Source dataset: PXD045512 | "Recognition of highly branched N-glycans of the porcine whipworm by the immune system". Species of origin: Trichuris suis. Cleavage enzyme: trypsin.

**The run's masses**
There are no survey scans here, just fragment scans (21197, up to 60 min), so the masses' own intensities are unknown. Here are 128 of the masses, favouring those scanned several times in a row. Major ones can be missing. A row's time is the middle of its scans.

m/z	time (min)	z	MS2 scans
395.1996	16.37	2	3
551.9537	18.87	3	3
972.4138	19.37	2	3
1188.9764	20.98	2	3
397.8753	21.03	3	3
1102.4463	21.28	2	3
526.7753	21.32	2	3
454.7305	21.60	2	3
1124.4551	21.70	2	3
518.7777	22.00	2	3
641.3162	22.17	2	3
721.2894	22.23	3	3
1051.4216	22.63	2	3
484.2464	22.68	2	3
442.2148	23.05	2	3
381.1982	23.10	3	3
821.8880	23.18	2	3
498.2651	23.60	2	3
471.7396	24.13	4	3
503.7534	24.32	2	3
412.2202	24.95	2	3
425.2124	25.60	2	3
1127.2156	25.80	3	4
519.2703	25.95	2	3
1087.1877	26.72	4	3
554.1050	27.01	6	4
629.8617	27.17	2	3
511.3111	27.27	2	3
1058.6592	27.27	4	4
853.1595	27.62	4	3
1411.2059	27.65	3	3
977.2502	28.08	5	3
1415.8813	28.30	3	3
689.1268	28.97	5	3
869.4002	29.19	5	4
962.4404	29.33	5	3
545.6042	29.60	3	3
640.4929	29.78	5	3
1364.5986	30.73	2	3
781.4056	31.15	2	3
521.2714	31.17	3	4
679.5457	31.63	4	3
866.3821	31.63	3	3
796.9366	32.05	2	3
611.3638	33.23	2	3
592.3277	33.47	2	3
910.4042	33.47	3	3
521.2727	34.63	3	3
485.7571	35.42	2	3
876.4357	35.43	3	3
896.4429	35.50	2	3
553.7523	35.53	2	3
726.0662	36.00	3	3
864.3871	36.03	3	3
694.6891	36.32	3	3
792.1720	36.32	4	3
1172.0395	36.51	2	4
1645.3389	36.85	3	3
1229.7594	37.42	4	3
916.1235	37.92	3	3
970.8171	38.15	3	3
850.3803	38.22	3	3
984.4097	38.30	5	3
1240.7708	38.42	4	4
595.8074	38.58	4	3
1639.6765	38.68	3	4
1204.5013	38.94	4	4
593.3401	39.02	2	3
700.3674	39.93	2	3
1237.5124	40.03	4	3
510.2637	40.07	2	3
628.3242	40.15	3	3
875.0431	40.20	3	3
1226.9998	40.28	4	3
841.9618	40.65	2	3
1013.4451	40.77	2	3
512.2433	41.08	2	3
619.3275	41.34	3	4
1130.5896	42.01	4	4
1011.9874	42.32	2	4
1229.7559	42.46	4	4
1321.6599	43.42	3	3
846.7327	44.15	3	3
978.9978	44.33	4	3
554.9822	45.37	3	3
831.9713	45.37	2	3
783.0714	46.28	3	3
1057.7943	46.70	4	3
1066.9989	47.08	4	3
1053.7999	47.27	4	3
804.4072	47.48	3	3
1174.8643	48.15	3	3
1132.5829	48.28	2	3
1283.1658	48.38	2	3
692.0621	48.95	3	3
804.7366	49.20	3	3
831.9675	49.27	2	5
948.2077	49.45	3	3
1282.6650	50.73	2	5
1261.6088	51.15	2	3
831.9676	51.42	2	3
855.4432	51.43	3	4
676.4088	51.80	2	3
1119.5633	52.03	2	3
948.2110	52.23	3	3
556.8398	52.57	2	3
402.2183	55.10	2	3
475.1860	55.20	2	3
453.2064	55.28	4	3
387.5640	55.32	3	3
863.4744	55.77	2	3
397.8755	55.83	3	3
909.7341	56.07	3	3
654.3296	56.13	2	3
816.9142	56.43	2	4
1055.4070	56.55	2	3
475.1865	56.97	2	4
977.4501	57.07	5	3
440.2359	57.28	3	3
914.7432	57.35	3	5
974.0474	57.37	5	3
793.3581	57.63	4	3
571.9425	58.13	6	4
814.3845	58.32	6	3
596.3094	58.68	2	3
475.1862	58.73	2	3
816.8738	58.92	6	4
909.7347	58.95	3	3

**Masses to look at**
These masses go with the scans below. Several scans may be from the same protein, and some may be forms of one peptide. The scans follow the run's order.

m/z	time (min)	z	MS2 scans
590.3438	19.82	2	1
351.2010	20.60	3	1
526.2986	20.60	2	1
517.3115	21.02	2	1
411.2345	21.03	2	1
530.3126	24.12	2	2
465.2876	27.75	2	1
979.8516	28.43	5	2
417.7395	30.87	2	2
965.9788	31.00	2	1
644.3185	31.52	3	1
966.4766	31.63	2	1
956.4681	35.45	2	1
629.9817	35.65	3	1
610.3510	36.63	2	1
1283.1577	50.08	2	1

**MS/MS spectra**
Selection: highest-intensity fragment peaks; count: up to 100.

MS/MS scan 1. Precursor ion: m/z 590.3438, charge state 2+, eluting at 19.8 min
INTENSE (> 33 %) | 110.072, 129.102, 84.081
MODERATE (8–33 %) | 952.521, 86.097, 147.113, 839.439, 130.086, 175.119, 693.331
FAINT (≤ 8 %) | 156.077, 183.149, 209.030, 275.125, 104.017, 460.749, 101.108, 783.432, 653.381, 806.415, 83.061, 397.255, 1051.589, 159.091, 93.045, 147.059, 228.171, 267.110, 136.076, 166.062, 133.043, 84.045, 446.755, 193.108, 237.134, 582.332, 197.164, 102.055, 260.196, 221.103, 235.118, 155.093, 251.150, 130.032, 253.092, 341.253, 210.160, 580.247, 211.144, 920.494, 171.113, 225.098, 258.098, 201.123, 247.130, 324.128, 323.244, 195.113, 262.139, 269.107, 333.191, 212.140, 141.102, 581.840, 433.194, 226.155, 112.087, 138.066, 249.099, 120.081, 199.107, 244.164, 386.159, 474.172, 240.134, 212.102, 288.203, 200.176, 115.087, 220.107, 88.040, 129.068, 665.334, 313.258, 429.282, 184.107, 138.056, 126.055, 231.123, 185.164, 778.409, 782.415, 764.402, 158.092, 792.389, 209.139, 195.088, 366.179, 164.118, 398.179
Possible identities:
* KVLGEAGQHIK (confidence 0.99)
Identified fragments: 84.045 imm. E-H2O, 84.081 imm. K-NH3, 86.097 imm. L/I, 101.108 a(1), 102.055 imm. E, 110.072 imm. H, 129.102 y(1)-H2O, 130.086 y(1)-NH3, 147.113 y(1), 171.113 internal LG, 200.176 a(2), 210.160 b(2)-H2O, 211.144 b(2)-NH3, 228.171 b(2), 251.150 internal HI, 260.196 y(2), 313.258 a(3), 323.244 b(3)-H2O, 341.253 b(3), 397.255 y(3), 460.749 b(9)²⁺, 582.332 y(5), 653.381 y(6), 764.402 y(7)-H2O, 782.415 y(7), 783.432 b(8), 839.439 y(8), 920.494 b(9), 952.521 y(9), 1051.589 y(10)

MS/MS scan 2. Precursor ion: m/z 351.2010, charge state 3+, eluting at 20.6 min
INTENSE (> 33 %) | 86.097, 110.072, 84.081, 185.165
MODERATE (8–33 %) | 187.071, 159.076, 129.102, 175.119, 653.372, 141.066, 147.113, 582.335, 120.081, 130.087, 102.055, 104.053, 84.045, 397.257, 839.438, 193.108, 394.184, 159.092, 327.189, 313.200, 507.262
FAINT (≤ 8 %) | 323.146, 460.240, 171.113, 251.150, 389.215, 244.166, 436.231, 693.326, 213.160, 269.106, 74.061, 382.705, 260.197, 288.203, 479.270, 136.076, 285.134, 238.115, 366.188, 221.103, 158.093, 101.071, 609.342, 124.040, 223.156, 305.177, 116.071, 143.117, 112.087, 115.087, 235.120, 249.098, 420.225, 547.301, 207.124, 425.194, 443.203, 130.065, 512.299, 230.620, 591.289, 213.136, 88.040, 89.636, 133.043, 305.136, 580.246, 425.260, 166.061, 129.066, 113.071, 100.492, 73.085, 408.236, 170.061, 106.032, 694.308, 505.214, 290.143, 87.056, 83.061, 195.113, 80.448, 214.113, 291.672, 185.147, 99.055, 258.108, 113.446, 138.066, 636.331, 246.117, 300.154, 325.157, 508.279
Compared with scan 1, this peptide measures about 128.09 Da lighter. Shared peaks include scan 1's y(1), y(2), y(3), y(5), y(6) and y(8). Shifted by that mass: that scan's b(3) to 213.160 (b(2) here).
Possible identities:
* VLGEAGQHIK (confidence 0.99)
Identified fragments: 74.061 y(1)²⁺, 84.045 imm. E-H2O, 84.081 imm. K-NH3, 86.097 imm. L/I, 101.071 imm. Q, 102.055 imm. E, 110.072 imm. H, 129.066 internal AG, 129.102 y(1)-H2O, 130.087 y(1)-NH3, 143.117 internal LG-CO, 147.113 y(1), 159.076 internal GE-CO, 171.113 internal LG, 185.165 a(2), 187.071 internal GE, 213.160 b(2), 223.156 internal HI-CO, 251.150 internal HI, 258.108 internal GEA, 260.197 y(2), 291.672 y(5)²⁺, 300.154 internal LGE, 323.146 internal GQH, 327.189 y(6)²⁺, 382.705 y(7)-H2O²⁺, 394.184 internal AGQH, 397.257 y(3), 420.225 y(8)²⁺, 436.231 internal GQHI, 582.335 y(5), 653.372 y(6), 839.438 y(8)

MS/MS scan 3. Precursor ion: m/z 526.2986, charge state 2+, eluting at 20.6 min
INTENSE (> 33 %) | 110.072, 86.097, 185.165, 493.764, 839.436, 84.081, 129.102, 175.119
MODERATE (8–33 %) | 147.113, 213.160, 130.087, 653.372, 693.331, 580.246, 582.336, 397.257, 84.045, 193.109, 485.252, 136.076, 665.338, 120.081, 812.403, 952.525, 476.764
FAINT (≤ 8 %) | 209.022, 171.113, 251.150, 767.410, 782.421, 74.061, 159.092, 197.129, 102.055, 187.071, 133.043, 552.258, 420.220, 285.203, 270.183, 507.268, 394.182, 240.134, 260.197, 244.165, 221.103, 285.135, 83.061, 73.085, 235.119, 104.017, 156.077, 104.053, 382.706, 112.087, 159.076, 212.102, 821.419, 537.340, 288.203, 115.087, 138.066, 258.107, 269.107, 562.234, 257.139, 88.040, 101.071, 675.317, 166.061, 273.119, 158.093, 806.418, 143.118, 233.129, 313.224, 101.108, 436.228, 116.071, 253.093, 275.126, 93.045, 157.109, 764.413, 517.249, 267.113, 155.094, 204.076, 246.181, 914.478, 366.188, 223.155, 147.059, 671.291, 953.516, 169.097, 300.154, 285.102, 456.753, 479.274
Same neutral mass as scan 2, at another charge and at about the same time. Shared peaks include scan 2's b(2), y(1), y(2), y(3), y(5), y(6), y(8) and y(8)²⁺.
Possible identities:
* VLGEAGQHIK (confidence 0.99)
Identified fragments: 84.045 imm. E-H2O, 84.081 imm. K-NH3, 86.097 imm. L/I, 101.071 imm. Q, 101.108 imm. K, 102.055 imm. E, 110.072 imm. H, 129.102 y(1)-H2O, 130.087 y(1)-NH3, 143.118 internal LG-CO, 147.113 y(1), 159.076 internal GE-CO, 171.113 internal LG, 185.165 a(2), 187.071 internal GE, 213.160 b(2), 223.155 internal HI-CO, 251.150 internal HI, 258.107 internal GEA, 260.197 y(2), 270.183 b(3), 300.154 internal LGE, 382.706 y(7)-H2O²⁺, 394.182 internal AGQH, 397.257 y(3), 420.220 y(8)²⁺, 436.228 internal GQHI, 476.764 y(9)²⁺, 582.336 y(5), 653.372 y(6), 764.413 y(7)-H2O, 782.421 y(7), 821.419 y(8)-H2O, 839.436 y(8), 952.525 y(9)

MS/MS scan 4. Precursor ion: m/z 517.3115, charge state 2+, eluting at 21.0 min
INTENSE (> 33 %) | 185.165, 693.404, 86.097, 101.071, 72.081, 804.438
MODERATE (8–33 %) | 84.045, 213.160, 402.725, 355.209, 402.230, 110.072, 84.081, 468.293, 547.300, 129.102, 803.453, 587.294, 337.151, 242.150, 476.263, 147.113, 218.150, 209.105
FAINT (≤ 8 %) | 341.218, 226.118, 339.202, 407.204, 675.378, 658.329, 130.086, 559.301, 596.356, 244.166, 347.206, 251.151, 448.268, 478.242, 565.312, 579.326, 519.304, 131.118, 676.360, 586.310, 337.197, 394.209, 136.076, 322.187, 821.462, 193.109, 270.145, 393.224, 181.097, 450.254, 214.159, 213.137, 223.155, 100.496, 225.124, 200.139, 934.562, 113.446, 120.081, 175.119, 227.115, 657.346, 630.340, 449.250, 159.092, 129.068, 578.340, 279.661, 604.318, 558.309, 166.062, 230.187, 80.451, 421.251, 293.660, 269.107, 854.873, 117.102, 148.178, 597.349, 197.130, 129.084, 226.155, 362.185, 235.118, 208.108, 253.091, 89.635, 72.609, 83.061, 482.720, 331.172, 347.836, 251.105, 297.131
Possible identities:
* VIQPQLHAK (confidence 0.99)
Identified fragments: 72.081 imm. V, 84.045 imm. Q-NH3, 84.081 imm. K-NH3, 86.097 imm. L/I, 101.071 imm. Q, 110.072 imm. H, 129.102 y(1)-H2O, 130.086 y(1)-NH3, 147.113 y(1), 185.165 a(2), 200.139 y(2)-H2O, 209.105 internal HA, 213.160 b(2), 218.150 y(2), 223.155 internal LH-CO, 226.118 internal QP, 242.150 internal IQ, 251.151 internal LH, 322.187 internal LHA, 337.197 y(3)-H2O, 339.202 internal IQP, 341.218 b(3), 347.206 y(6)²⁺, 355.209 y(3), 402.725 y(7)-NH3²⁺, 468.293 y(4), 476.263 internal PQLH, 547.300 internal PQLHA, 579.326 y(5)-NH3, 596.356 y(5), 693.404 y(6), 804.438 y(7)-NH3, 821.462 y(7)

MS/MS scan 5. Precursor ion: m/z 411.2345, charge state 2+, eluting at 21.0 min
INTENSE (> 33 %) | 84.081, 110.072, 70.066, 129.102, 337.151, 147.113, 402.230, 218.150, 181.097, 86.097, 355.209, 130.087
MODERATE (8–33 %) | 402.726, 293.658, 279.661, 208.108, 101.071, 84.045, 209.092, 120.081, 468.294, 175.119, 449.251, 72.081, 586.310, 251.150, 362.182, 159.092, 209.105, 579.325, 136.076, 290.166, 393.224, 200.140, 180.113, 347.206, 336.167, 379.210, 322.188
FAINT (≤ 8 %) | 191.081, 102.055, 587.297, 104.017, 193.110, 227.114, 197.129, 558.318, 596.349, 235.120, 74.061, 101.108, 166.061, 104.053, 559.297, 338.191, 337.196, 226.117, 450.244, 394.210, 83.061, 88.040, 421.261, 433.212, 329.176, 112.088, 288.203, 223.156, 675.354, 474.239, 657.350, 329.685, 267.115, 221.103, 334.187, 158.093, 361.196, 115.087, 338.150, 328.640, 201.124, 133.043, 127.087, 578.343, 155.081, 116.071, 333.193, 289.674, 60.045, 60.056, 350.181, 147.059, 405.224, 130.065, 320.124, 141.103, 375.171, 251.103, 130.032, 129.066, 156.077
Compared with scan 4, this peptide measures about 212.15 Da lighter. Shared peaks include scan 4's y(1), y(2), y(3), y(4), y(5) and y(6)²⁺.
Possible identities:
* QPQLHAK (confidence 0.99)
Identified fragments: 70.066 imm. P, 84.045 imm. Q-NH3, 84.081 imm. K-NH3, 86.097 imm. L/I, 101.071 a(1), 101.108 imm. K, 110.072 imm. H, 129.102 y(1)-H2O, 130.087 y(1)-NH3, 147.113 y(1), 200.140 y(2)-H2O, 201.124 y(2)-NH3, 208.108 b(2)-H2O, 209.092 b(2)-NH3, 209.105 internal HA, 218.150 y(2), 223.156 internal LH-CO, 226.117 b(2), 251.150 internal LH, 290.166 y(5)-NH3²⁺, 293.658 b(5)-H2O²⁺, 322.188 internal LHA, 329.176 b(6)-H2O²⁺, 336.167 b(3)-H2O, 337.151 b(3)-NH3, 337.196 y(3)-H2O, 347.206 y(6)²⁺, 355.209 y(3), 379.210 internal QLH, 402.230 precursor-H2O²⁺, 402.726 precursor-NH3²⁺, 449.251 b(4)-H2O, 450.244 internal QLHA, 468.294 y(4), 579.325 y(5)-NH3, 586.310 b(5)-H2O, 587.297 b(5)-NH3, 596.349 y(5), 657.350 b(6)-H2O, 675.354 b(6)

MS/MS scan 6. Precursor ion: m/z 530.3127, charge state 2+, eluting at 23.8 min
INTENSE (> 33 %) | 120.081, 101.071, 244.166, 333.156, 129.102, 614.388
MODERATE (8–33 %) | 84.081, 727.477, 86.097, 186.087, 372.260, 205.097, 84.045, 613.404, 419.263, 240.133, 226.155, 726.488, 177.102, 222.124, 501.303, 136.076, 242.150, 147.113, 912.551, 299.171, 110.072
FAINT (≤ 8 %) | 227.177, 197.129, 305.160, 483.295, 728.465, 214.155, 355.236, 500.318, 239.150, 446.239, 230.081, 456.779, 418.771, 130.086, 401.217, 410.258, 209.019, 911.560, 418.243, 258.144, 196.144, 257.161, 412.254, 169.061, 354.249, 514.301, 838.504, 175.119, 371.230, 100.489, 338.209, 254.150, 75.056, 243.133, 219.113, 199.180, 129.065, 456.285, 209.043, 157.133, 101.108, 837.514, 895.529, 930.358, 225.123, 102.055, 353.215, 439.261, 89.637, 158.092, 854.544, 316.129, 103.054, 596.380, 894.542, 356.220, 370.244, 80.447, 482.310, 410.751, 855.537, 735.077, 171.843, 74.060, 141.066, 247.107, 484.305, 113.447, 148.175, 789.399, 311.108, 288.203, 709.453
Possible identities: unidentified
Seems to contain ions of: FGQILQKPK (2+), giving 147.113 y(1), 205.097 b(2), 244.166 y(2), 333.156 b(3), 372.260 y(3), 446.239 b(4), 500.318 y(4), 613.404 y(5), 726.488 y(6), 854.544 y(7)

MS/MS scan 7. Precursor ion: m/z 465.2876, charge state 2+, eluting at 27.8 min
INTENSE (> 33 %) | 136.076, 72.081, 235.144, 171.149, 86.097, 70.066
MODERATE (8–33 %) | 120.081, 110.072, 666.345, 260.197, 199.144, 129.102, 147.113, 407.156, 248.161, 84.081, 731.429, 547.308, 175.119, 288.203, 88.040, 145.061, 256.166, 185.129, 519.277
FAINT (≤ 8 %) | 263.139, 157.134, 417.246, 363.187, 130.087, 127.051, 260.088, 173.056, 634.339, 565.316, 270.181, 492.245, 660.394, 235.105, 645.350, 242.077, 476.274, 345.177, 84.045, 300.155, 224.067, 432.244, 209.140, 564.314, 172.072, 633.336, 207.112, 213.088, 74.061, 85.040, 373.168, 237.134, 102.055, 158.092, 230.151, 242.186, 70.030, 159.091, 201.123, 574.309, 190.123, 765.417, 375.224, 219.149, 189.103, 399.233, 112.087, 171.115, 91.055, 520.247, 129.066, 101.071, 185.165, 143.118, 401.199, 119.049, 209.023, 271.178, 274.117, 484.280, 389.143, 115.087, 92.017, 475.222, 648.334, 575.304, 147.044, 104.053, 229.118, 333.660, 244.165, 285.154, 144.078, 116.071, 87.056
Possible identities:
* VVAIALDTK (confidence 0.99)
Identified fragments: 72.081 imm. V, 74.061 imm. T, 84.081 imm. K-NH3, 86.097 imm. L/I, 88.040 imm. D, 129.102 y(1)-H2O, 130.087 y(1)-NH3, 147.113 y(1), 171.149 a(2), 199.144 b(2), 230.151 y(2)-H2O, 242.186 a(3), 248.161 y(2), 256.166 internal AIA, 270.181 b(3), 300.155 internal ALD, 345.177 y(3)-H2O, 363.187 y(3), 476.274 y(4), 547.308 y(5), 660.394 y(6), 731.429 y(7)
Likely interfering peptide: YVFSGDIK (2+), giving 260.197 y(2), 263.139 b(2), 375.224 y(3), 432.244 y(4), 519.277 y(5), 666.345 y(6), 765.417 y(7)

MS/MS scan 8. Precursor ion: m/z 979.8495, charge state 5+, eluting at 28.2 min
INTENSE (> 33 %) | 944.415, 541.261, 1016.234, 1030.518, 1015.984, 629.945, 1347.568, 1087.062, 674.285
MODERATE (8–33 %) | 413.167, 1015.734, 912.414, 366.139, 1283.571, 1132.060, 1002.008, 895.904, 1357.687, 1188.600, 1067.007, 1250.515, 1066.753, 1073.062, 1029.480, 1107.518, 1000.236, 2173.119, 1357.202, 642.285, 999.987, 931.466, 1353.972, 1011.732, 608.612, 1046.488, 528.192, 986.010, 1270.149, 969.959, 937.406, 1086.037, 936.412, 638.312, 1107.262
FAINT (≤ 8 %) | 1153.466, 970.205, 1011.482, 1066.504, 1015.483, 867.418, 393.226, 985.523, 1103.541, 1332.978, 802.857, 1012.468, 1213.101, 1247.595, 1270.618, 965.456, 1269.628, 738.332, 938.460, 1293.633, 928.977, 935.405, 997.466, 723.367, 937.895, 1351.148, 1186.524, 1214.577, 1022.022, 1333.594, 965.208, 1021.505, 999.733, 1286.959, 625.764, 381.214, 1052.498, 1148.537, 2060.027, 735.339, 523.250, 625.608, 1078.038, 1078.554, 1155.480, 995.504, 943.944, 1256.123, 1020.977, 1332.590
Possible identities: no peptide assigned

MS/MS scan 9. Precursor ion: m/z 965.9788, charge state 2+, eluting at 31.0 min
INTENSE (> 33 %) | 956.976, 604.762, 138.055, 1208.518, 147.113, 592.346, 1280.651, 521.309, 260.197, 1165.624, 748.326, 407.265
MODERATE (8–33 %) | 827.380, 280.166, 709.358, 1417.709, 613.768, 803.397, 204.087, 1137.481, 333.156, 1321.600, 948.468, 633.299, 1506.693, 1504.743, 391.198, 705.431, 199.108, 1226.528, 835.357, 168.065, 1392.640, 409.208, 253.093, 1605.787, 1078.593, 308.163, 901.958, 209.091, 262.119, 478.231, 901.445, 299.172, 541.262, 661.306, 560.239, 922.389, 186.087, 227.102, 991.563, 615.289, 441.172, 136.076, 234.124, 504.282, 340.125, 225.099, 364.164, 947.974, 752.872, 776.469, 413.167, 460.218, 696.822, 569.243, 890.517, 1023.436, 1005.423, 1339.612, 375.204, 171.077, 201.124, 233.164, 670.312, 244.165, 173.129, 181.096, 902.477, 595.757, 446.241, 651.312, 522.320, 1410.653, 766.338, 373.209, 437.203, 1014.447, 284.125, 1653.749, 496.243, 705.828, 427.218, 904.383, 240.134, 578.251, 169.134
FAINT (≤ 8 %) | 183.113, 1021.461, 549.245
Possible identities:
* EPVTSHDSSTNALANFIK (confidence 0.99)
Identified fragments: 147.113 y(1), 173.129 internal VT-CO, 183.113 internal VT-H2O, 186.087 internal NA, 199.108 a(2), 201.124 internal VT, 209.091 b(2)-H2O, 225.099 internal SH, 227.102 b(2), 234.124 internal NF-CO, 253.093 internal HD, 260.197 y(2), 262.119 internal NF, 299.172 internal NAL, 308.163 b(3)-H2O, 333.156 internal ANF, 340.125 internal SHD, 375.204 internal NFI, 407.265 y(3), 409.208 b(4)-H2O, 427.218 b(4), 441.172 internal TSHD, 446.241 internal LANF, 496.243 b(5)-H2O, 504.282 y(4)-NH3, 521.309 y(4), 569.243 b(11)-H2O²⁺, 578.251 b(11)²⁺, 592.346 y(5), 604.762 b(12)-H2O²⁺, 613.768 b(12)²⁺, 633.299 b(6)-H2O, 651.312 b(6), 661.306 b(13)-H2O²⁺, 670.312 b(13)²⁺, 696.822 b(14)-H2O²⁺, 705.431 y(6), 705.828 b(14)²⁺, 709.358 y(13)²⁺, 748.326 b(7)-H2O, 752.872 y(14)²⁺, 766.338 b(7), 776.469 y(7), 803.397 y(15)²⁺, 827.380 b(16)-H2O²⁺, 835.357 b(8)-H2O, 890.517 y(8), 922.389 b(9)-H2O, 956.976 precursor-H2O²⁺, 991.563 y(9), 1023.436 b(10)-H2O, 1078.593 y(10), 1137.481 b(11)-H2O, 1165.624 y(11), 1208.518 b(12)-H2O, 1226.528 b(12), 1280.651 y(12), 1321.600 b(13)-H2O, 1339.612 b(13), 1392.640 b(14)-H2O, 1410.653 b(14), 1417.709 y(13), 1504.743 y(14), 1506.693 b(15)-H2O, 1605.787 y(15), 1653.749 b(16)-H2O

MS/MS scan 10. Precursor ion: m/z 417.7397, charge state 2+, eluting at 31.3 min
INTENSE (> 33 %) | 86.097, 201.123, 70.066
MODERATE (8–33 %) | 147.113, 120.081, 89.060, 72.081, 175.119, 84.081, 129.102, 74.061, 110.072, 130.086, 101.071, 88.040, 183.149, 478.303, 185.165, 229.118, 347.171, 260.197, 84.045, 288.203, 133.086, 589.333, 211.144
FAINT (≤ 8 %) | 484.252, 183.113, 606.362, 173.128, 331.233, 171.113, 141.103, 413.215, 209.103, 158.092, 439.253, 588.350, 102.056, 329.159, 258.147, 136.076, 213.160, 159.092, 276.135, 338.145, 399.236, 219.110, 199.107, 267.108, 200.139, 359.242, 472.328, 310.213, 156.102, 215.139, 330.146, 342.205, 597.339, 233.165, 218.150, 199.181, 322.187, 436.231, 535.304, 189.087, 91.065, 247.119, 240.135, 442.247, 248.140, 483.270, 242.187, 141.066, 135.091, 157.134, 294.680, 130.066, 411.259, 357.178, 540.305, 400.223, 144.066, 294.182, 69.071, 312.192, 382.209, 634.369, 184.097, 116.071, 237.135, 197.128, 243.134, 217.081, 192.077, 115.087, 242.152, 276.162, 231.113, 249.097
Possible identities:
* DLQFAIK (confidence 0.70)
Identified fragments: 84.045 imm. Q-NH3, 84.081 imm. K-NH3, 86.097 imm. L/I, 88.040 a(1), 101.071 imm. Q, 120.081 imm. F, 129.102 y(1)-H2O, 130.086 y(1)-NH3, 147.113 y(1), 201.123 a(2), 229.118 b(2), 242.152 internal LQ, 242.187 y(2)-H2O, 248.140 internal QF-CO, 260.197 y(2), 276.135 internal QF, 331.233 y(3), 347.171 internal QFA, 357.178 b(3), 478.303 y(4), 589.333 y(5)-NH3, 606.362 y(5)

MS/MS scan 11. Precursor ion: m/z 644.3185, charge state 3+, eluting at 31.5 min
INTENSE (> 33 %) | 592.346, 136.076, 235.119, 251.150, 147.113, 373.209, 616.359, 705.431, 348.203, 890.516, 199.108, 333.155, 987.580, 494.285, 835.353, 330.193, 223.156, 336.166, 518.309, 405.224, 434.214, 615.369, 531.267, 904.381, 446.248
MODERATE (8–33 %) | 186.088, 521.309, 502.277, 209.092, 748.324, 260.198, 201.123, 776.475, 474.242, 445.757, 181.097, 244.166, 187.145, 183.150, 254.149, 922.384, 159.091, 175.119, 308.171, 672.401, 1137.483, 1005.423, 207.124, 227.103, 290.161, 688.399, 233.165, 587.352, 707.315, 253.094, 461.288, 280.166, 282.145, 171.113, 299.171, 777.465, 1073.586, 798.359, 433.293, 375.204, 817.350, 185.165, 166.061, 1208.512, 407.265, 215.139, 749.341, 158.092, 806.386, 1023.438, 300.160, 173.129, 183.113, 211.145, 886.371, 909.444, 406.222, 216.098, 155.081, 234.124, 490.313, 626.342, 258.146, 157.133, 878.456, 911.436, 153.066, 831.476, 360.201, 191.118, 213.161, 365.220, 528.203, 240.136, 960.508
The same neutral mass as scan 9, in a different charge state. Shared peaks include that scan's y(1), y(2), y(3), y(4), y(5), y(6), y(7) and y(8).
Possible identities:
* EPVTSHDSSTNALANFIK (confidence 0.90)
Identified fragments: 147.113 y(1), 199.108 a(2), 209.092 b(2)-H2O, 227.103 b(2), 260.198 y(2), 299.171 internal NAL, 333.155 internal ANF, 375.204 internal NFI, 407.265 y(3), 445.757 y(8)²⁺, 521.309 y(4), 592.346 y(5), 688.399 y(6)-NH3, 705.431 y(6), 748.324 b(7)-H2O, 776.475 y(7), 835.353 b(8)-H2O, 890.516 y(8), 922.384 b(9)-H2O, 1023.438 b(10)-H2O, 1137.483 b(11)-H2O, 1208.512 b(12)-H2O

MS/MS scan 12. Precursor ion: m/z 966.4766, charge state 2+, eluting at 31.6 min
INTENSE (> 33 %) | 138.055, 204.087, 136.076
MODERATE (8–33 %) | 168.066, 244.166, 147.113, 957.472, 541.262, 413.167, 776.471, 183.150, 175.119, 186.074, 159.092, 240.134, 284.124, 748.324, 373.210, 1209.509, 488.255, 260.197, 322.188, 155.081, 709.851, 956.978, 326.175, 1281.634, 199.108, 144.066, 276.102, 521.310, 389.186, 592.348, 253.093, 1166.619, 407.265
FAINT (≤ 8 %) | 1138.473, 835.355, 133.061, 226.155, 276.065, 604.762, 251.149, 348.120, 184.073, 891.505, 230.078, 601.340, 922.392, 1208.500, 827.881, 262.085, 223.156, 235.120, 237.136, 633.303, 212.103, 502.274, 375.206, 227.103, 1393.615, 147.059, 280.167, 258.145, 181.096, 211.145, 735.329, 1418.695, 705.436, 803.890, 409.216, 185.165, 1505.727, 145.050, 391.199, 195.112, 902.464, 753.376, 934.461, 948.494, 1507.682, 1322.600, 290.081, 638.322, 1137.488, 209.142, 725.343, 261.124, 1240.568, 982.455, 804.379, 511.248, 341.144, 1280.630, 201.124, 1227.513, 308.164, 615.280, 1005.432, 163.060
Compared with scan 9, this peptide measures about 1.00 Da heavier. Recurring here: scan 9's b(2), y(1), y(2), y(3), y(4), y(5), y(6) and y(7). Moved by the same mass: that scan's b(12) to 1227.513, y(8) to 891.505, y(11) to 1166.619, y(12) to 1281.634, y(13) to 1418.695.
Possible identities:
* EPVTSHDSSTN[Deamidated]ALANFIK (confidence 0.98)
Identified fragments: 147.113 y(1), 199.108 a(2), 227.103 b(2), 260.197 y(2), 308.164 b(3)-H2O, 326.175 b(3), 375.206 internal NFI, 407.265 y(3), 409.216 b(4)-H2O, 488.255 y(9)-NH3²⁺, 521.310 y(4), 592.348 y(5), 633.303 b(6)-H2O, 705.436 y(6), 709.851 y(13)²⁺, 748.324 b(7)-H2O, 753.376 y(14)²⁺, 776.471 y(7), 803.890 y(15)²⁺, 827.881 b(16)-H2O²⁺, 835.355 b(8)-H2O, 891.505 y(8), 922.392 b(9)-H2O, 957.472 precursor-H2O²⁺, 1138.473 b(11)-H2O, 1166.619 y(11), 1209.509 b(12)-H2O, 1227.513 b(12), 1281.634 y(12), 1322.600 b(13)-H2O, 1393.615 b(14)-H2O, 1418.695 y(13), 1505.727 y(14), 1507.682 b(15)-H2O

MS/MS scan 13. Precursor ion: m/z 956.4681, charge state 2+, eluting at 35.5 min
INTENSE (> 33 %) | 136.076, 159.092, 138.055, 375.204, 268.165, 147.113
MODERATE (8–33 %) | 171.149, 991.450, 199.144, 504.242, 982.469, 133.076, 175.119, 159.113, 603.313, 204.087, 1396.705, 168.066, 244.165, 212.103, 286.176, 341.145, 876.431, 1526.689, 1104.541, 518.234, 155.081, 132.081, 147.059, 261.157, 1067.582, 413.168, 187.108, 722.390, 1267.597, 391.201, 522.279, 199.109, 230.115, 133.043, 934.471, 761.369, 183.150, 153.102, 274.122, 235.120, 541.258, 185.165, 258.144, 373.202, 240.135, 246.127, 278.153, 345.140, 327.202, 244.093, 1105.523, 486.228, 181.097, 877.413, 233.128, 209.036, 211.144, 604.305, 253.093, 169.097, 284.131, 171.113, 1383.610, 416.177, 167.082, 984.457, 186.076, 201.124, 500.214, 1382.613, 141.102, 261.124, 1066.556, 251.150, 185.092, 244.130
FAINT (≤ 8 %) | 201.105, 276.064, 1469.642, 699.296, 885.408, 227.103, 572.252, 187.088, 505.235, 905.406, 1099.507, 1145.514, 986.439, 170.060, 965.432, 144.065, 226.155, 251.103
Possible identities:
* VVSVGSDYLDC[Carbamidomethyl]IVENGGK selected as M+1 (confidence 0.99)
Identified fragments: 133.043 imm. C(cam), 136.076 imm. Y, 147.113 y(1), 171.149 a(2), 187.108 y(2)-NH3, 199.144 b(2), 244.130 y(3)-NH3, 261.157 y(3), 268.165 b(3)-H2O, 286.176 b(3), 375.204 y(4), 486.228 y(5)-H2O, 504.242 y(5), 603.313 y(6), 876.431 y(8), 991.450 y(9), 1104.541 y(10), 1267.597 y(11), 1382.613 y(12), 1383.610 y(12)+i, 1469.642 y(13), 1526.689 y(14)

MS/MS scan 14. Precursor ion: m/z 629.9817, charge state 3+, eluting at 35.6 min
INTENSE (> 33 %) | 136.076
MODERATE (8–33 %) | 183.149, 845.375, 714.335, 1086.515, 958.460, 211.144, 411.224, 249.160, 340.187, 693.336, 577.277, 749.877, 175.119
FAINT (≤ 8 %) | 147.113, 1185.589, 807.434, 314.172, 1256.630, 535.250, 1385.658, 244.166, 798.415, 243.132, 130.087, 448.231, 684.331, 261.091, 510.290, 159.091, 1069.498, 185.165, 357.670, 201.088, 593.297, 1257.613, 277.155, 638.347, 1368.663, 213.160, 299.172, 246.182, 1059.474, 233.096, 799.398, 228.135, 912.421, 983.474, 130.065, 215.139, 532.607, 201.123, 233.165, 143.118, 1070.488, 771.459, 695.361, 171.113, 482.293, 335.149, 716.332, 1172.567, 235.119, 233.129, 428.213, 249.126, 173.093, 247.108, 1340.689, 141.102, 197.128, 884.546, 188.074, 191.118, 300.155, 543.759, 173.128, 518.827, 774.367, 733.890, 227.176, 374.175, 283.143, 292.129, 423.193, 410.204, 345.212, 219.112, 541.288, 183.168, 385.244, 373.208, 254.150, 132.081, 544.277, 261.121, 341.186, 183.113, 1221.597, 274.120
Possible identities:
* GAYPLEAVQIMHEIC[Carbamidomethyl]R selected as M+1 (confidence 0.99)
Identified fragments: 136.076 imm. Y, 143.118 internal AV-CO, 171.113 internal AV, 173.093 internal EA-CO, 175.119 y(1), 183.149 internal PL-CO, 201.088 internal EA, 211.144 internal PL, 215.139 internal LE-CO, 228.135 internal VQ, 233.129 internal YP-CO, 243.132 internal LE, 261.121 internal YP, 274.120 b(3)-H2O, 292.129 b(3), 299.172 internal AVQ, 300.155 internal EAV, 314.172 internal LEA, 335.149 y(2), 340.187 internal PLE, 357.670 y(5)²⁺, 411.224 internal PLEA, 423.193 y(6)²⁺, 428.213 internal EAVQ, 448.231 y(3), 510.290 internal PLEAV, 532.607 y(13)³⁺, 535.250 y(8)-NH3²⁺, 543.759 y(8)²⁺, 577.277 y(4), 593.297 y(9)²⁺, 638.347 internal PLEAVQ, 684.331 b(7)-H2O, 693.336 y(11)²⁺, 714.335 y(5), 749.877 y(12)²⁺, 798.415 y(13)²⁺, 845.375 y(6), 958.460 y(7), 1069.498 y(8)-NH3, 1086.515 y(8), 1185.589 y(9), 1256.630 y(10), 1385.658 y(11)

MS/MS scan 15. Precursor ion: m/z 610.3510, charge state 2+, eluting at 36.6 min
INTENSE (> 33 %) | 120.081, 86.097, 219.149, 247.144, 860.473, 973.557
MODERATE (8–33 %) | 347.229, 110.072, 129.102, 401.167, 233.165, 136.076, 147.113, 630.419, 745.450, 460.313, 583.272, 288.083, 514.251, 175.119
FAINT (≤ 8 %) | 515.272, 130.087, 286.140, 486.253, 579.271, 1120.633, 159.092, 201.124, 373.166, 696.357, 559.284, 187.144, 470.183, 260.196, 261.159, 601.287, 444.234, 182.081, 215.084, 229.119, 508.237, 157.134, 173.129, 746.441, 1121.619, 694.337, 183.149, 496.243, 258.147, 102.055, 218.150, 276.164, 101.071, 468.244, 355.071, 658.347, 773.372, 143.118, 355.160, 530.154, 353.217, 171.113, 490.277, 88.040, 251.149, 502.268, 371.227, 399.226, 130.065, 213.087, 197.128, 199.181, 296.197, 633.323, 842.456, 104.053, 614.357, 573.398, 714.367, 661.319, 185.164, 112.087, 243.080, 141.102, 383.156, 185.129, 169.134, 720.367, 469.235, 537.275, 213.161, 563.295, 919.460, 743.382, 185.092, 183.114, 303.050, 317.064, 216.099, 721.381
Possible identities:
* VFIDDGLISLK (confidence 0.99)
Identified fragments: 86.097 imm. L/I, 88.040 imm. D, 120.081 imm. F, 129.102 y(1)-H2O, 130.087 y(1)-NH3, 143.118 internal GL-CO, 147.113 y(1), 171.113 internal GL, 173.129 internal IS-CO, 183.114 internal IS-H2O, 201.124 internal IS, 219.149 a(2), 229.119 internal ID, 233.165 internal FI-CO, 247.144 b(2), 260.196 y(2), 261.159 internal FI, 286.140 internal DGL, 288.083 internal DDG, 347.229 y(3), 371.227 internal GLIS, 399.226 internal DGLI, 401.167 internal IDDG, 460.313 y(4), 573.398 y(5), 630.419 y(6), 745.450 y(7), 842.456 y(8)-H2O, 860.473 y(8), 973.557 y(9), 1120.633 y(10)

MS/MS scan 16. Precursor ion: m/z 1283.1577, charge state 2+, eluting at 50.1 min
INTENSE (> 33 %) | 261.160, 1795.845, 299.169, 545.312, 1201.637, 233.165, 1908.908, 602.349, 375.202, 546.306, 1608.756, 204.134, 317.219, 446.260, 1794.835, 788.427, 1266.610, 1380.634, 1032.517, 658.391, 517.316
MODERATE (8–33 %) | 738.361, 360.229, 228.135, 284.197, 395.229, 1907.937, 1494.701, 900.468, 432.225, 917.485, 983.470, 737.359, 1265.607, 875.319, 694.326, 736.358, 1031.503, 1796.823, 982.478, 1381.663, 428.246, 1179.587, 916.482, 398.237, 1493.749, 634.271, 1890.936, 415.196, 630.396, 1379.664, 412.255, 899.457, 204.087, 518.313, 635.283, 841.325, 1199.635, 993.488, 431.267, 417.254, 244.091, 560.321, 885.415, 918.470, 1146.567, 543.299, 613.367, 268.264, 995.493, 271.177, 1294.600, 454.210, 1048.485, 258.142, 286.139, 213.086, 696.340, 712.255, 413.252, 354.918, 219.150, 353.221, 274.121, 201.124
Possible identities:
* IFVQGIIWDINSFDQ[Deamidated]WGVELGK (confidence 0.65)
* IFVQGIIWDIN[Deamidated]SFDQWGVELGK (confidence 0.20)
Localization is not certain.
Identified fragments (top candidate): 204.134 y(2), 233.165 a(2), 261.160 b(2), 284.197 internal GII, 286.139 internal GVE, 299.169 internal QGI, 317.219 y(3), 360.229 b(3), 375.202 internal FVQ, 398.237 internal VQGI, 412.255 internal QGII, 413.252 internal IIW, 415.196 internal IWD, 428.246 y(4)-H2O, 432.225 internal FVQG, 446.260 y(4), 517.316 a(5), 545.312 b(5), 602.349 y(6), 630.396 a(6), 658.391 b(6), 738.361 y(13)-H2O²⁺, 788.427 y(7), 899.457 y(8)-H2O, 917.485 y(8), 1032.517 y(9), 1179.587 y(10), 1266.610 y(11), 1380.634 y(12), 1493.749 y(13), 1608.756 y(14), 1794.835 y(15), 1795.845 y(15)+i, 1907.937 y(16)

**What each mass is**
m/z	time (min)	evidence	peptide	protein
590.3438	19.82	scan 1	KVLGEAGQHIK	Pyruvate kinase (A0A085NLR1)
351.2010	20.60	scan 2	VLGEAGQHIK	Pyruvate kinase (A0A085NLR1)
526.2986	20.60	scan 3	VLGEAGQHIK	Pyruvate kinase (A0A085NLR1)
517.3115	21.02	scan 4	VIQPQLHAK	Glucose-6-phosphate isomerase (A0A085M671)
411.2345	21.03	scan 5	QPQLHAK	Glucose-6-phosphate isomerase (A0A085M671)
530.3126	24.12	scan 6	unlabelled	-
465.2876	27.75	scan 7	VVAIALDTK	Pyruvate kinase (A0A085NLR1)
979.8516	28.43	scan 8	unlabelled	-
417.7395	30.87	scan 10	DLQFAIK (uncertain)	Pyruvate kinase (A0A085NLR1), if the peptide is right
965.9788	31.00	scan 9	EPVTSHDSSTNALANFIK	Glucose-6-phosphate isomerase (A0A085M671)
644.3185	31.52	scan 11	EPVTSHDSSTNALANFIK	Glucose-6-phosphate isomerase (A0A085M671)
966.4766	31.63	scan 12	EPVTSHDSSTN[Deamidated]ALANFIK	Glucose-6-phosphate isomerase (A0A085M671)
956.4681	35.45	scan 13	VVSVGSDYLDC[Carbamidomethyl]IVENGGK selected as M+1	Pyruvate kinase (A0A085NLR1)
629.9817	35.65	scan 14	GAYPLEAVQIMHEIC[Carbamidomethyl]R selected as M+1	Pyruvate kinase (A0A085NLR1)
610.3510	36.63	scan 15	VFIDDGLISLK	Pyruvate kinase (A0A085NLR1)
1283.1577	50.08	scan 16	IFVQGIIWDINSFDQ[Deamidated]WGVELGK (site uncertain)	Glucose-6-phosphate isomerase (A0A085M671)

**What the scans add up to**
- Scans 1, 2, 3, 7, 13, 14 and 15: 6 peptides of Pyruvate kinase (M513_08940, A0A085NLR1). These scans cover residues 137-145, 204-232, 286-296 and 416-431 of its 582 residues. Scan 10 may belong here too.
- Scans 4, 5, 9, 11, 12 and 16: 4 peptides of Glucose-6-phosphate isomerase (M513_06373, A0A085M671). These scans cover residues 648-669 and 674-700 of its 1108 residues.